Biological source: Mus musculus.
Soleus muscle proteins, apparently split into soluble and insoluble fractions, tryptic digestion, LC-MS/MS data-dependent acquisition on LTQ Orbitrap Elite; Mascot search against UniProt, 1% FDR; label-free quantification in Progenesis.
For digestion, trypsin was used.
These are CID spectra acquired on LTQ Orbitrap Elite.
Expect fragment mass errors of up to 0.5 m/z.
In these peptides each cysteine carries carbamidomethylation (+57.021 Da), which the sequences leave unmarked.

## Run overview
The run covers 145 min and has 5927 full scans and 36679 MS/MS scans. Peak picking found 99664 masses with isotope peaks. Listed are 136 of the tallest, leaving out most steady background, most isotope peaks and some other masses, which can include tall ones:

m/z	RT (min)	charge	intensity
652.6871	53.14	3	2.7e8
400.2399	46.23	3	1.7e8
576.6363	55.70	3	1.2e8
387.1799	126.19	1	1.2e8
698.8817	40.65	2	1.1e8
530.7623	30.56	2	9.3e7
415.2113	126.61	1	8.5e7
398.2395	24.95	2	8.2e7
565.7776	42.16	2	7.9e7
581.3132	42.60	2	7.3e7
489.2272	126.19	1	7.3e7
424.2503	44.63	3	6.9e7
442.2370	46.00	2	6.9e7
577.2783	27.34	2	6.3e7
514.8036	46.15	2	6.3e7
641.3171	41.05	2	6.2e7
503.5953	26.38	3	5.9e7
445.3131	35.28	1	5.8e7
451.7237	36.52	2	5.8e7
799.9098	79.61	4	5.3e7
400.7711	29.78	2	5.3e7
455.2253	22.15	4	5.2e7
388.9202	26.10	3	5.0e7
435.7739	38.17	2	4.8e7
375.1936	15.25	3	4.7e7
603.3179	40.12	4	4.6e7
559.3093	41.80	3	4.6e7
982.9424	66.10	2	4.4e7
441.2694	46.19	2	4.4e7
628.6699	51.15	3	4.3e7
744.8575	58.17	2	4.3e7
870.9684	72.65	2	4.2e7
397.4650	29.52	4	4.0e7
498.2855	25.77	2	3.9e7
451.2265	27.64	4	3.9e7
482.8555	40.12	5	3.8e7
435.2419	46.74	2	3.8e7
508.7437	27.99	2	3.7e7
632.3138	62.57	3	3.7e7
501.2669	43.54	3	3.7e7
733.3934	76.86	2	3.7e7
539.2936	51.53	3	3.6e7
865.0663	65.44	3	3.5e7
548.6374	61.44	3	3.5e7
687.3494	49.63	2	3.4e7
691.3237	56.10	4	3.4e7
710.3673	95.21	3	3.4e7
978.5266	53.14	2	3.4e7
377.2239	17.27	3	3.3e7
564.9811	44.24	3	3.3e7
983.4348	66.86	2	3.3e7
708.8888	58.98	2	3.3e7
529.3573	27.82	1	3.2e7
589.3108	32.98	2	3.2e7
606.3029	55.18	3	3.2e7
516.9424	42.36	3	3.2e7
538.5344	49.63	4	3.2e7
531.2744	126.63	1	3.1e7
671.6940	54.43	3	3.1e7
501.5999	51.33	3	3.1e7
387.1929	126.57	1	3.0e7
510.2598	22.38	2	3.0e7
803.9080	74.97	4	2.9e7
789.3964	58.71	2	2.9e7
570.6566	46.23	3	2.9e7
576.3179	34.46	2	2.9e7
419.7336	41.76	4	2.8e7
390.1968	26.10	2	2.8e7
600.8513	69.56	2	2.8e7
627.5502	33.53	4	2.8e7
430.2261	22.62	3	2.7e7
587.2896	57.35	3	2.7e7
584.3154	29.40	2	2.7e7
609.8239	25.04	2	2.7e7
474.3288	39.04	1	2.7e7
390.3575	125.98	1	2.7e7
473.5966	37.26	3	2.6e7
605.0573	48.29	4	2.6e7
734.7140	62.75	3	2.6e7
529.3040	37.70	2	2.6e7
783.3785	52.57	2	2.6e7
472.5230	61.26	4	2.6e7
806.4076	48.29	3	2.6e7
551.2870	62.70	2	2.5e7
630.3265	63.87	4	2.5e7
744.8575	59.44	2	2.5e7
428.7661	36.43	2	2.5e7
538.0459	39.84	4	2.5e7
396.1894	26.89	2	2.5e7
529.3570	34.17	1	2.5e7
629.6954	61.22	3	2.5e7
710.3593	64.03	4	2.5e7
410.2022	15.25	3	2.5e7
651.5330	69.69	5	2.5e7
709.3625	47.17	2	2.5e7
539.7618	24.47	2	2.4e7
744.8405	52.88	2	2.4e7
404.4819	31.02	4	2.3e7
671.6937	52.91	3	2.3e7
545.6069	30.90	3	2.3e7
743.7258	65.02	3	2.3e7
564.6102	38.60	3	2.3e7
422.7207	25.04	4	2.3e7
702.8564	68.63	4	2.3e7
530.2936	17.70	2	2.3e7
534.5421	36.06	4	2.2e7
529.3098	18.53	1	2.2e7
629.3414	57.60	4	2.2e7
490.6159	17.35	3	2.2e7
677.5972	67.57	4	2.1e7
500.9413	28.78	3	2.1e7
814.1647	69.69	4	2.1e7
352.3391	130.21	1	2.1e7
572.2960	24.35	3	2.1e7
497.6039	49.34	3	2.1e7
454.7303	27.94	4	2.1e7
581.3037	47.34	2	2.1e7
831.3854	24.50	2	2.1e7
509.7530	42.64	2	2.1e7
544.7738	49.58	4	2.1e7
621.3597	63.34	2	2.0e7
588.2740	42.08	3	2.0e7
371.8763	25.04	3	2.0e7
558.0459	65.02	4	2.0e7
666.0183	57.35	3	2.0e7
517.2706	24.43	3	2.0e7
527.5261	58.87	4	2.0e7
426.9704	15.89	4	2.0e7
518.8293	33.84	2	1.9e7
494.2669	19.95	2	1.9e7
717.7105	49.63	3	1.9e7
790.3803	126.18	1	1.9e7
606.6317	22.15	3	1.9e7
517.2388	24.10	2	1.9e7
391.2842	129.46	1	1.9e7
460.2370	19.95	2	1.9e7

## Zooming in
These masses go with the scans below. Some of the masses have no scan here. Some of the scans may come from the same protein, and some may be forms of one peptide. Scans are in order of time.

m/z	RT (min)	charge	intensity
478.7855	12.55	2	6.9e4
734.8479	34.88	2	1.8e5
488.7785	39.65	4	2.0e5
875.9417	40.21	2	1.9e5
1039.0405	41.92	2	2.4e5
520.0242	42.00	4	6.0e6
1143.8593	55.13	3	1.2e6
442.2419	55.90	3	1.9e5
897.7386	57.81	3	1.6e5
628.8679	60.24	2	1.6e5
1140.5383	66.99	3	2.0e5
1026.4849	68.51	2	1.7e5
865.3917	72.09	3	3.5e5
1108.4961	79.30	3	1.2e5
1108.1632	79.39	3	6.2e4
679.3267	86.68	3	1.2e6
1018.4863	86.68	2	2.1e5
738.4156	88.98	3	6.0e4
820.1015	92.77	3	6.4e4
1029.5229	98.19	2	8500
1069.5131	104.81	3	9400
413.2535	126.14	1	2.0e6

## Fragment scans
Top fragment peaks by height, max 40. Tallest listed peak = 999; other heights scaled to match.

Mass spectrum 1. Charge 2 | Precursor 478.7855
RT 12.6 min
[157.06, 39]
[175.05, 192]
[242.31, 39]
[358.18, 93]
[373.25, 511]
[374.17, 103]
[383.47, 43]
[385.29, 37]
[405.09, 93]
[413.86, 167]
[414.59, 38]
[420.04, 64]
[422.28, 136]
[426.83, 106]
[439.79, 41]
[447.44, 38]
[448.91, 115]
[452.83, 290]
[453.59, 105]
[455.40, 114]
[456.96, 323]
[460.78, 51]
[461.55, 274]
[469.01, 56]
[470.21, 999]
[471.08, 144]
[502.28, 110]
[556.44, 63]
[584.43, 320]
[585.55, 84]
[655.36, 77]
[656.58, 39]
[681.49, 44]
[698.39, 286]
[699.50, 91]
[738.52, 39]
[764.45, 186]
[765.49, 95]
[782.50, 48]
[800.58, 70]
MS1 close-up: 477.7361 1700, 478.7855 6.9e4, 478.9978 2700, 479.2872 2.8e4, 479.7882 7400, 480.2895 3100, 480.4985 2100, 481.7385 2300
Annotated peaks:
m/z 157.06: y1-H2O
m/z 175.05: y1
m/z 242.31: b2
m/z 358.18: y6++
m/z 373.25: y3
m/z 374.17: y3 iso1
m/z 422.28: y7++
m/z 455.40: b4
m/z 470.21: p-H2O++
m/z 502.28: y4
m/z 556.44: a5
m/z 584.43: b5
m/z 585.55: b5 iso1
m/z 681.49: b6
m/z 698.39: y6-NH3
m/z 699.50: y6-NH3 iso1
m/z 764.45: b7-H2O
m/z 782.50: b7
ID: LKGREPTR (85%)

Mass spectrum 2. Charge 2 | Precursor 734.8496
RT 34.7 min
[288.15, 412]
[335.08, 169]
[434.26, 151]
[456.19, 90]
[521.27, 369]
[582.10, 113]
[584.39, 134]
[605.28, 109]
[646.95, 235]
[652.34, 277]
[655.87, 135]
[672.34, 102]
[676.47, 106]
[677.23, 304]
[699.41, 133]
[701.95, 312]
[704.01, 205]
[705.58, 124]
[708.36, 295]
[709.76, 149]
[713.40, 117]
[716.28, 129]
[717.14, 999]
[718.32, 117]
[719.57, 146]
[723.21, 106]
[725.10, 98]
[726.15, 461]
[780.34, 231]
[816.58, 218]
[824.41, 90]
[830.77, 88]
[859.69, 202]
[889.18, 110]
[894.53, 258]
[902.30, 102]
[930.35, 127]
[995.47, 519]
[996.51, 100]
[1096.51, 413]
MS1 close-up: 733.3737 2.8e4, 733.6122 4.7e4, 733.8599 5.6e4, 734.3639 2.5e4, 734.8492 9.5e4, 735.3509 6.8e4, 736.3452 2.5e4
Annotated peaks:
m/z 335.08: y2
m/z 434.26: y3
m/z 456.19: b5-H2O
m/z 521.27: y4
m/z 605.28: y10++
m/z 652.34: y5
m/z 655.87: y11++
m/z 672.34: b7-NH3
m/z 726.15: p-H2O++
m/z 780.34: y6
m/z 894.53: y7
m/z 995.47: y8
m/z 996.51: y8 iso1
m/z 1096.51: y9
ID: TGTLTTNQMSVCR (99%)

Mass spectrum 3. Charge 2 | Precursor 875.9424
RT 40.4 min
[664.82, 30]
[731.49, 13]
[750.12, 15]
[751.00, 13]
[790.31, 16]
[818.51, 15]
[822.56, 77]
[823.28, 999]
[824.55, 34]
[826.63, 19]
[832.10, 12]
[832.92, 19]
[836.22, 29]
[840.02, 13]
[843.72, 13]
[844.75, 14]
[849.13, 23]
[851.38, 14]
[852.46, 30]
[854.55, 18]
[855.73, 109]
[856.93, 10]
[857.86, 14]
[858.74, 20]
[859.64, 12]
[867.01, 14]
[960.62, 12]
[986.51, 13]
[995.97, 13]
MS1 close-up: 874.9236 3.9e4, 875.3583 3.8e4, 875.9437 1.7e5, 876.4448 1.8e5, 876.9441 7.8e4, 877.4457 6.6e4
Annotated peaks: none
ID: VFDKEGN(+0.98)GKVMGAELR (35%)

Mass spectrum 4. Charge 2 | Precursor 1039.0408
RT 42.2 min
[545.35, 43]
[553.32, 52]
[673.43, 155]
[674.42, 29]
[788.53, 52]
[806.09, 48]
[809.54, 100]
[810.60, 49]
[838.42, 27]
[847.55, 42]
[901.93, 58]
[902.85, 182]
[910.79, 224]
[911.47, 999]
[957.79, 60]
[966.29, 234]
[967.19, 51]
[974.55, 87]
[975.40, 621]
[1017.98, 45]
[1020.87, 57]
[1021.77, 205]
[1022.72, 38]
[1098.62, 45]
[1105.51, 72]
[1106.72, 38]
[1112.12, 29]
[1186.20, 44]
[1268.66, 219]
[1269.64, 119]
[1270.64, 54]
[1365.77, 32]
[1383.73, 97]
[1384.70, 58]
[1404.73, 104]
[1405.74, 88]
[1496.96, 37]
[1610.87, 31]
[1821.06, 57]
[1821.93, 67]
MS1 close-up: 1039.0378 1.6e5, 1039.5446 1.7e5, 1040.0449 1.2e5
Annotated peaks:
m/z 545.35: y4
m/z 673.43: y5
m/z 674.42: y5 iso1
m/z 788.53: y6
m/z 806.09: y13++
m/z 809.54: b7
m/z 810.60: b7 iso1
m/z 910.79: y15++
m/z 966.29: b16++ or y16-H2O++
m/z 974.55: y8
m/z 975.40: y16++
m/z 1105.51: y9
m/z 1268.66: y10
m/z 1269.64: y10 iso1
m/z 1365.77: y11-H2O
m/z 1383.73: y11
m/z 1384.70: y11 iso1
m/z 1404.73: b12
m/z 1405.74: b12 iso1
m/z 1610.87: y13
m/z 1821.06: y15
m/z 1821.93: y15 iso1
ID: KKPLNIDYMGEDQLREK (99%)

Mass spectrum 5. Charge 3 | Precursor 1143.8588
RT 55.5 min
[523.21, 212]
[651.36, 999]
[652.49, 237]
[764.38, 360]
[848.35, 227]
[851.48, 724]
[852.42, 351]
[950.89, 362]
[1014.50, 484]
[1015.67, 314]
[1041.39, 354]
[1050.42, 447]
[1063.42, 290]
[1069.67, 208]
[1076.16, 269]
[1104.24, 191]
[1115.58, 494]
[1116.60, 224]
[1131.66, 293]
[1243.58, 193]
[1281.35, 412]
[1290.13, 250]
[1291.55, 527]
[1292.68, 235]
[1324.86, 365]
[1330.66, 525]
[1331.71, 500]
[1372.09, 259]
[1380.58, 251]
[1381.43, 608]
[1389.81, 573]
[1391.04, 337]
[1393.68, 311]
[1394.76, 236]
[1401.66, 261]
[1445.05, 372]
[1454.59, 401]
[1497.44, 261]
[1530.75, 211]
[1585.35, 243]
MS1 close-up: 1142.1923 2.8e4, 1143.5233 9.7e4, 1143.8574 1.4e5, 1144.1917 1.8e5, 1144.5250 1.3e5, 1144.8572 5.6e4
Annotated peaks:
m/z 523.21: y5
m/z 651.36: y7
m/z 652.49: y7 iso1
m/z 764.38: y8
m/z 848.35: b7
m/z 851.48: y9
m/z 852.42: y9 iso1
m/z 950.89: b17++
m/z 1014.50: y10
m/z 1015.67: y10 iso1
m/z 1050.42: b19++
m/z 1063.42: b9
m/z 1069.67: y20++
m/z 1115.58: y11
m/z 1116.60: y11 iso1
m/z 1243.58: y12
m/z 1290.13: b23++
m/z 1291.55: y25++
m/z 1324.86: b24-H2O++
m/z 1330.66: y13
m/z 1331.71: y13 iso1
m/z 1393.68: b13
m/z 1394.76: b13 iso1
m/z 1401.66: y14
m/z 1454.59: b27++
m/z 1530.75: y15
ID: RQESEAFSQASATSYQQQ(+0.98)ASQTYSLGASSSSR (25%) or RQESEAFSQASATSYQQ(+0.98)QASQTYSLGASSSSR (20%) or RQESEAFSQASATSYQ(+0.98)QQASQTYSLGASSSSR (20%) or RQESEAFSQASATSYQQQASQTYSLGASSSSR isolated at M+1 (15%)

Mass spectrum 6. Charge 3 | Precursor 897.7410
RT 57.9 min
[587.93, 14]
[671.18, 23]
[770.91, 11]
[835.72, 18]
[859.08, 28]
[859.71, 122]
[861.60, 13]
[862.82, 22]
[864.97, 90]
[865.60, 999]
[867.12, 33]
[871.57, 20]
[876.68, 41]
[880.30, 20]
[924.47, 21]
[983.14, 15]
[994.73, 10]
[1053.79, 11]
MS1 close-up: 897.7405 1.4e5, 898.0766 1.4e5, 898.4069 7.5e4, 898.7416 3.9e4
Annotated peaks:
m/z 859.08: b15++
m/z 864.97: p-H3PO4+++
m/z 924.47: b8
ID: AFTGREFDELS(+79.97)PSAQRDACLNAR (30%) or AFTGREFDELSPS(+79.97)AQRDACLNAR (25%)
Same sequence; the site is what is uncertain.

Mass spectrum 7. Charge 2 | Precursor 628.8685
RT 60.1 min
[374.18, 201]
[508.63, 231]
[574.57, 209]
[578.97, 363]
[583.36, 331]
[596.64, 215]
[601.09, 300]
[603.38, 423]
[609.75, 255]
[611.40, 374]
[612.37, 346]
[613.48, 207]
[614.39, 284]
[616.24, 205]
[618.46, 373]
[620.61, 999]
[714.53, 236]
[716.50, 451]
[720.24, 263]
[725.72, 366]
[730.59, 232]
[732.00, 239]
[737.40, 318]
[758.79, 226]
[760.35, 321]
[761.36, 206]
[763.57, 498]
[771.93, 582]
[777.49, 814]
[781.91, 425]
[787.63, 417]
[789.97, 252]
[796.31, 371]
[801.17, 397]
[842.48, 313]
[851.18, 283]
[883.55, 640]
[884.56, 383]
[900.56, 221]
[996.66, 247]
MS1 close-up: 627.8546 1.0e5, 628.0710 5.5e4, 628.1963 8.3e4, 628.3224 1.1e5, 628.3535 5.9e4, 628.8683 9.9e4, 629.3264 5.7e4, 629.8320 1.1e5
Annotated peaks:
m/z 583.36: y5
m/z 900.56: y8 or b9
m/z 996.66: y9-NH3
ID: GGELSMVILLPK (55%)

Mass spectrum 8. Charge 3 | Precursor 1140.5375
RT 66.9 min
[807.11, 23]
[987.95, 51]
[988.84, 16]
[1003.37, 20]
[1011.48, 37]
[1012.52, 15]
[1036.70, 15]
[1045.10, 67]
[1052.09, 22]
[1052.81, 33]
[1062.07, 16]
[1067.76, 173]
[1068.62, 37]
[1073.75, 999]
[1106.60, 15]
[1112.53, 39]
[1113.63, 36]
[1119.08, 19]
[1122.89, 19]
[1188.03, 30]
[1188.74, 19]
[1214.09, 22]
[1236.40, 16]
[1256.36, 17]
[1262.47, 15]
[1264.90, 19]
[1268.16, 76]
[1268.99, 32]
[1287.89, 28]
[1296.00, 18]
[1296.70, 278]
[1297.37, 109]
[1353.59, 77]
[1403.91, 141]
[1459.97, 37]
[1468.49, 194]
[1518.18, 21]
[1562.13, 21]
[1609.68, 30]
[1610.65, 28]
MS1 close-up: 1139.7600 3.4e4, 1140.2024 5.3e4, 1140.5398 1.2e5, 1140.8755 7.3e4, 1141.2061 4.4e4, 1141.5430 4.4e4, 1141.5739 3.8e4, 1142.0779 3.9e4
Annotated peaks:
m/z 807.11: y14++
m/z 987.95: y17++
m/z 1011.48: y8
m/z 1012.52: y8 iso1
m/z 1067.76: y29-H2O+++
m/z 1073.75: y29+++
m/z 1112.53: y9
m/z 1188.03: y21++
m/z 1268.16: y22++
m/z 1296.70: y23++
m/z 1403.91: y25++
m/z 1468.49: y26++
m/z 1609.68: y29++
ID: SLPSVETLGCTSVICSDKTGTLTTNQM(+15.99)SVCR isolated at M+1 (80%)

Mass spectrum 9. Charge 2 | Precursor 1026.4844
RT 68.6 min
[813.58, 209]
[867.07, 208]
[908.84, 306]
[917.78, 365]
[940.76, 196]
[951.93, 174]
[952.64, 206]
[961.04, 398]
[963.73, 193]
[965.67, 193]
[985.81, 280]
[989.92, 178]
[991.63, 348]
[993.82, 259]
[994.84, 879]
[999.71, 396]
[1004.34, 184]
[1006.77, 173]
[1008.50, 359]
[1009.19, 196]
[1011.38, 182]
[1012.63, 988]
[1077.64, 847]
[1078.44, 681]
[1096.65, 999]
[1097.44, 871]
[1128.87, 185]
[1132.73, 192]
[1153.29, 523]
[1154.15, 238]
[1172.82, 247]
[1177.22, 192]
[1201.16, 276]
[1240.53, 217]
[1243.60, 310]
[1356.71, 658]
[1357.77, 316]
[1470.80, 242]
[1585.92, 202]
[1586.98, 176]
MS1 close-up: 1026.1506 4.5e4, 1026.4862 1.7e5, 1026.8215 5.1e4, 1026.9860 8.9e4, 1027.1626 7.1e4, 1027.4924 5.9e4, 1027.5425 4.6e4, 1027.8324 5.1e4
Annotated peaks:
m/z 867.07: b15++
m/z 961.04: b17++
m/z 1132.73: y10
m/z 1172.82: b10
m/z 1243.60: b11
m/z 1356.71: b12
m/z 1357.77: b12 iso1
m/z 1470.80: b13
m/z 1585.92: b14
m/z 1586.98: b14 iso1
ID: YKAISDELDHALNDM(+15.99)TSI (99%)

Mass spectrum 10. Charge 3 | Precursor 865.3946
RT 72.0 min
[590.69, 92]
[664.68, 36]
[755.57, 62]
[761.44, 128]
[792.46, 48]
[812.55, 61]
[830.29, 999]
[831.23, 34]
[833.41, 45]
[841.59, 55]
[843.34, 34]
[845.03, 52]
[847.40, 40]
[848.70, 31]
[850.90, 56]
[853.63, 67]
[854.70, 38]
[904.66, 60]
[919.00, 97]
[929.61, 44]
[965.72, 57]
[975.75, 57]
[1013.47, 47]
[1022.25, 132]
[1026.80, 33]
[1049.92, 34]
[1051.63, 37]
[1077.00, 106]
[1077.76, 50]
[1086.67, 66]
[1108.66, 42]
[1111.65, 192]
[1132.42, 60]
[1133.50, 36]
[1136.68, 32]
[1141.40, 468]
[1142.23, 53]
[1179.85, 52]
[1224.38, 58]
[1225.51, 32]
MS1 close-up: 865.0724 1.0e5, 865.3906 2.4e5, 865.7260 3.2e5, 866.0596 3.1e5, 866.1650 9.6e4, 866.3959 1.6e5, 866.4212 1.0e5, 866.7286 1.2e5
Annotated peaks:
m/z 792.46: y6
m/z 830.29: b9
m/z 831.23: b9 iso1
m/z 833.41: y13++
m/z 929.61: b10
m/z 1022.25: y8 or b19++
m/z 1086.67: b20++
ID: RAGAEGSSNVFSM(+15.99)FDQ(+0.98)TQIQEFK (25%) or RAGAEGSSN(+0.98)VFSM(+15.99)FDQTQIQEFK (15%) or RAGAEGSSNVFSM(+15.99)FDQTQ(+0.98)IQEFK (10%)
Same sequence; the site is what is uncertain.

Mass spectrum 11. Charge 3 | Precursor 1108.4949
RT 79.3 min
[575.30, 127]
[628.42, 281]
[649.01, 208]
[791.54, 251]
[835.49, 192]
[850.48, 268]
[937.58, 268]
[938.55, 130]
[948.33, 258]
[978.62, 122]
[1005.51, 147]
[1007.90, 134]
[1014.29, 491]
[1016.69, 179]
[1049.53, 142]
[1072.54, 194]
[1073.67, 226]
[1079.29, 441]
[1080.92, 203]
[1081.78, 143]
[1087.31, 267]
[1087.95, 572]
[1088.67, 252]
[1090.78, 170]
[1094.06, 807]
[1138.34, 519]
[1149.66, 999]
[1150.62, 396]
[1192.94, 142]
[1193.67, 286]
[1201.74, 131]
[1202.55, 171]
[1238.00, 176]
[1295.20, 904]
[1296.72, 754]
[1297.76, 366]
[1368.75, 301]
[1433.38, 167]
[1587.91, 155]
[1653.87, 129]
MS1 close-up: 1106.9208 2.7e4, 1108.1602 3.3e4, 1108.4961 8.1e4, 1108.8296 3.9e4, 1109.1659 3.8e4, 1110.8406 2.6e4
Annotated peaks:
m/z 575.30: y11++
m/z 649.01: y12++
m/z 835.49: y15++
m/z 850.48: y8
m/z 937.58: y9
m/z 938.55: y9 iso1
m/z 1005.51: b16-H2O++
m/z 1014.29: b16++
m/z 1049.53: b8
m/z 1079.29: b17-H2O++
m/z 1080.92: y19++
m/z 1087.95: b17++
m/z 1138.34: y20++
m/z 1149.66: y11
m/z 1150.62: y11 iso1
m/z 1202.55: y21++
m/z 1238.00: b20++
m/z 1295.20: y22++
m/z 1296.72: y12
m/z 1297.76: y12 iso1
m/z 1368.75: y23++
m/z 1433.38: y24++
ID: EAEEEFWQNQHPQ(+0.98)PYIFPDSPGGTSFER (35%) or EAEEEFWQN(+0.98)QHPQPYIFPDSPGGTSFER (25%) or EAEEEFWQNQ(+0.98)HPQPYIFPDSPGGTSFER (20%)
Same sequence; the site is what is uncertain.

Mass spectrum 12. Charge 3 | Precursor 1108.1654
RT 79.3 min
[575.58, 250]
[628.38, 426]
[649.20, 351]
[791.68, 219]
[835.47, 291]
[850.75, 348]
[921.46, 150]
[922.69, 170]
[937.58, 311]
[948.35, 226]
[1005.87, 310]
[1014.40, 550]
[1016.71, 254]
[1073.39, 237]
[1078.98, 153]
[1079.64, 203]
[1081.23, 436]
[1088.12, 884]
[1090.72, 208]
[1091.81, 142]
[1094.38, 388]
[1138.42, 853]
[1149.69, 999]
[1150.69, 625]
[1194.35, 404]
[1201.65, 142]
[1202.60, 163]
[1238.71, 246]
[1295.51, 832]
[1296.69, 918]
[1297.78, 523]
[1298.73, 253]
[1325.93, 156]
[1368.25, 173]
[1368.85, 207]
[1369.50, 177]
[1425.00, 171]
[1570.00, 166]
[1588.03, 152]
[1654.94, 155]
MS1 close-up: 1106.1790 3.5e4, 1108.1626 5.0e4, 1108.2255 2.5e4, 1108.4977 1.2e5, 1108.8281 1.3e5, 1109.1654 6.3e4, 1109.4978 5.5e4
Annotated peaks:
m/z 575.58: y11++
m/z 649.20: y12++
m/z 835.47: y15++
m/z 850.75: y8
m/z 921.46: b7
m/z 937.58: y9
m/z 948.35: y17++
m/z 1014.40: b16++
m/z 1016.71: y18++
m/z 1149.69: y11
m/z 1150.69: y11 iso1
m/z 1201.65: y21++
m/z 1296.69: y12
m/z 1297.78: y12 iso1
m/z 1368.25: y23++
ID: EAEEEFWQNQHPQPYIFPDSPGGTSFER (90%)

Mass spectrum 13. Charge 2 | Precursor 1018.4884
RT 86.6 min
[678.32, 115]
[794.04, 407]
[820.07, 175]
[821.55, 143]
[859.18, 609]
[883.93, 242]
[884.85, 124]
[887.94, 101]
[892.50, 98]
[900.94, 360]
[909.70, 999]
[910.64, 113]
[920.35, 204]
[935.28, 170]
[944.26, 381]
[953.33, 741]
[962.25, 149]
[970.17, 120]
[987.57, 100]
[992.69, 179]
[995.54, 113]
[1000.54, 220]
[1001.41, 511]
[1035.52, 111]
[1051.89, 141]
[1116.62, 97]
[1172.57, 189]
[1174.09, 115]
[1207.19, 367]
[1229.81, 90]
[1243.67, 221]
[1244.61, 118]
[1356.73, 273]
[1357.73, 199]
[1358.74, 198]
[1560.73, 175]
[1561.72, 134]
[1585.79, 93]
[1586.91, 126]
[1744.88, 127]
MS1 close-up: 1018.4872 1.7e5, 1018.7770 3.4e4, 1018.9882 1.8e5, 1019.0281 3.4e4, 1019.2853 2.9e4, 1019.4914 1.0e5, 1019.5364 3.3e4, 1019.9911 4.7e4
Against scan 9, the neutral mass is about 15.99 Da lighter. Shared peaks include that scan's b10, b11, b12 and b14. Moved by the same mass, divided by the ion's charge: that scan's b15++ to 859.18, b17++ to 953.33, y10 to 1116.62.
Annotated peaks:
m/z 678.32: b6
m/z 859.18: b15++
m/z 892.50: a8
m/z 909.70: b16++
m/z 953.33: b17++
m/z 1001.41: y9
m/z 1035.52: b9
m/z 1116.62: y10
m/z 1172.57: b10
m/z 1243.67: b11
m/z 1244.61: b11 iso1
m/z 1356.73: b12
m/z 1357.73: b12 iso1
m/z 1560.73: y14
m/z 1561.72: y14 iso1
m/z 1585.79: b14
m/z 1744.88: y16
ID: YKAISDELDHALNDMTSI (99%)

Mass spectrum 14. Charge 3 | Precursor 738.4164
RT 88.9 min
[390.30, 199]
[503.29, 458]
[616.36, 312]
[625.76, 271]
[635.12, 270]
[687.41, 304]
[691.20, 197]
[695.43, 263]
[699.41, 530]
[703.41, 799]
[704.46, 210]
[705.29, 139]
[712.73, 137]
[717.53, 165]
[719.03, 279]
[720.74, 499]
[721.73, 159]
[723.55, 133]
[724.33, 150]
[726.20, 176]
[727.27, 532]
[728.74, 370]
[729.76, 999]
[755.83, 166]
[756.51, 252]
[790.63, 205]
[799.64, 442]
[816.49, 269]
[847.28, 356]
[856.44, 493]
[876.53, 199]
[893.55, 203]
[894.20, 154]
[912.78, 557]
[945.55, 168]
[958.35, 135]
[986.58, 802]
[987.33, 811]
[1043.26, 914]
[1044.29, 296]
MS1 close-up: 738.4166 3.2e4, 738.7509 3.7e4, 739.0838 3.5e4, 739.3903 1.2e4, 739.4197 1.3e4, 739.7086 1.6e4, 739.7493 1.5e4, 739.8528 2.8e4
Annotated peaks:
m/z 390.30: y3
m/z 503.29: y4
m/z 616.36: y5
m/z 635.12: b11++
m/z 699.41: b12++
m/z 703.41: y6
m/z 704.46: y6 iso1
m/z 755.83: b13++
m/z 790.63: b14-H2O++
m/z 799.64: b14++
m/z 816.49: y7
m/z 856.44: b15++
m/z 893.55: y15++
m/z 912.78: b16++
m/z 945.55: y8
m/z 986.58: y17++
m/z 1043.26: y18++
ID: KISVPRDVMLEELSLLTNR (99%)

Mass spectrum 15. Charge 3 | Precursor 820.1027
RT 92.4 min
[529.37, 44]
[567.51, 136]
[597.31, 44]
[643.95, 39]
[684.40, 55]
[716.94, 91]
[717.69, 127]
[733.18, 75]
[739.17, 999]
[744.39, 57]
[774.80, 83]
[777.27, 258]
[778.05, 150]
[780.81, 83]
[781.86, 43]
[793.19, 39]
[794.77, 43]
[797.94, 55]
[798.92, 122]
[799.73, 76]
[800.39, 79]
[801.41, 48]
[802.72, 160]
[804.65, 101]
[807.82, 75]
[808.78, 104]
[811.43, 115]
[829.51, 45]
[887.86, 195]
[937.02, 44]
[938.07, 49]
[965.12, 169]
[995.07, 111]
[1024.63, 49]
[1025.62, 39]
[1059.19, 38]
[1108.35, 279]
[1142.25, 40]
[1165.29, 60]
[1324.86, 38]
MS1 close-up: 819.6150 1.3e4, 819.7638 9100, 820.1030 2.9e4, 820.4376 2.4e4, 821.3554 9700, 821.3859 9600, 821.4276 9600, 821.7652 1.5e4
Annotated peaks:
m/z 684.40: b7
m/z 739.17: y21+++
m/z 777.27: y22+++
m/z 780.81: y15++
m/z 811.43: y8-H2O
m/z 829.51: y8
m/z 887.86: y17++
m/z 937.02: y18++
m/z 1059.19: y20++
m/z 1165.29: y22++
ID: GADPEDVITGAFKVLDPEGKGTIK isolated at M+1 (90%)

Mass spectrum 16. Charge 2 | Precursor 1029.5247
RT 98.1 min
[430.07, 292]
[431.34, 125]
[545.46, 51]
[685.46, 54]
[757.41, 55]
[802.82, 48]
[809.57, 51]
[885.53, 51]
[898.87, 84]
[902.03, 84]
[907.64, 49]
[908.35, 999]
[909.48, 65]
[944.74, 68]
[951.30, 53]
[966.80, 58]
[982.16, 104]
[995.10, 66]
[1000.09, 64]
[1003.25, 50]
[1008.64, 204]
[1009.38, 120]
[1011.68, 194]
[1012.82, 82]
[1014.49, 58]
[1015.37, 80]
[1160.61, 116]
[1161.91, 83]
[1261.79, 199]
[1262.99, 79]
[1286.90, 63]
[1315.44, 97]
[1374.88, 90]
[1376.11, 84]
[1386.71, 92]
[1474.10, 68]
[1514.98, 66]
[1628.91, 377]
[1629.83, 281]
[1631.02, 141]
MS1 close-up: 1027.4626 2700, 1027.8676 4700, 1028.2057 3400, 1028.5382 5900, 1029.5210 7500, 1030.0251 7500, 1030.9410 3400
Annotated peaks:
m/z 430.07: y4
m/z 545.46: y5
m/z 757.41: y7
m/z 885.53: y8
m/z 908.35: y17++
m/z 1008.64: b11-H2O
m/z 1014.49: y9-H2O
m/z 1160.61: y11
m/z 1261.79: y12
m/z 1374.88: y13
m/z 1474.10: y14
m/z 1628.91: b16
m/z 1629.83: b16 iso1
ID: GADPEDVITGAFKVLDPEGK (90%)

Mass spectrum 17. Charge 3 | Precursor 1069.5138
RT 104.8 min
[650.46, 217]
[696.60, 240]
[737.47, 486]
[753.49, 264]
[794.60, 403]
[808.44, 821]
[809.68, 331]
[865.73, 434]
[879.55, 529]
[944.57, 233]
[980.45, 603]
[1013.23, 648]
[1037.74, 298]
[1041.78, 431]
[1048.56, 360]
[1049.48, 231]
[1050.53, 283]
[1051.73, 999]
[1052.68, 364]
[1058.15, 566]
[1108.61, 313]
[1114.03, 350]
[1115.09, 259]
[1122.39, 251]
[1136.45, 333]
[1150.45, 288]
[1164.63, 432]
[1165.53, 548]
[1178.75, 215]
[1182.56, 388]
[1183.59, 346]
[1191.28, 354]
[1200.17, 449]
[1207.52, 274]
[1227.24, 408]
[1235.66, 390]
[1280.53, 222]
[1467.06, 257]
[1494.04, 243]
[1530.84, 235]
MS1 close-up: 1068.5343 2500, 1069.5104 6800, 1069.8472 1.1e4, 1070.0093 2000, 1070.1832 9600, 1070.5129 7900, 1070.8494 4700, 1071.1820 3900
Annotated peaks: none
ID: unknown

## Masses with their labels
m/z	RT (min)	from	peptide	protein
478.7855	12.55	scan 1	LKGREPTR	Des
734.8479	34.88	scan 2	TGTLTTNQMSVCR	Atp2a2 (or a close relative)
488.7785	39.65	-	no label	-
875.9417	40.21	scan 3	VFDKEGN(+0.98)GKVMGAELR (only a guess)	Myl6b, if the peptide is right
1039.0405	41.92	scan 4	KKPLNIDYMGEDQLREK	Tnnt1
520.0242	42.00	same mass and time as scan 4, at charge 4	KKPLNIDYMGEDQLREK	Tnnt1
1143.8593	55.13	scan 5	RQESEAFSQASATSYQQQ(+0.98)ASQTYSLGASSSSR (modification uncertain)	Myom1
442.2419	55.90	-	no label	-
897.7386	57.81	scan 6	AFTGREFDELS(+79.97)PSAQRDACLNAR (only a guess)	Atp2a2, if the peptide is right
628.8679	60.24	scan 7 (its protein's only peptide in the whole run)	GGELSMVILLPK (uncertain)	Serpinb1a, if the peptide is right (rests on one peptide)
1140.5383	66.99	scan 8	SLPSVETLGCTSVICSDKTGTLTTNQM(+15.99)SVCR isolated at M+1 (uncertain)	Atp2a2 (or a close relative), if the peptide is right
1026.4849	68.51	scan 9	YKAISDELDHALNDM(+15.99)TSI	Tpm3
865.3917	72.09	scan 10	RAGAEGSSNVFSM(+15.99)FDQ(+0.98)TQIQEFK (only a guess)	Myl11, if the peptide is right
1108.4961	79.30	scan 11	EAEEEFWQNQHPQ(+0.98)PYIFPDSPGGTSFER (only a guess)	Ndufb9, if the peptide is right
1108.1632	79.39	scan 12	EAEEEFWQNQHPQPYIFPDSPGGTSFER	Ndufb9
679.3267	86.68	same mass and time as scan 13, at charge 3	YKAISDELDHALNDMTSI	Tpm3
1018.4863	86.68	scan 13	YKAISDELDHALNDMTSI	Tpm3
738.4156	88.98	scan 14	KISVPRDVMLEELSLLTNR	Myoz1
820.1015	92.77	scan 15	GADPEDVITGAFKVLDPEGKGTIK isolated at M+1	Myl11
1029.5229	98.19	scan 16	GADPEDVITGAFKVLDPEGK	Myl11
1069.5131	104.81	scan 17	no label	-
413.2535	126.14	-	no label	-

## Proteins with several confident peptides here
- Scans 15 and 16: 2 peptides of Myosin regulatory light chain 11 (Myl11, P97457). These scans cover residues 93-116 of its 169 residues. Scan 10 may belong here too.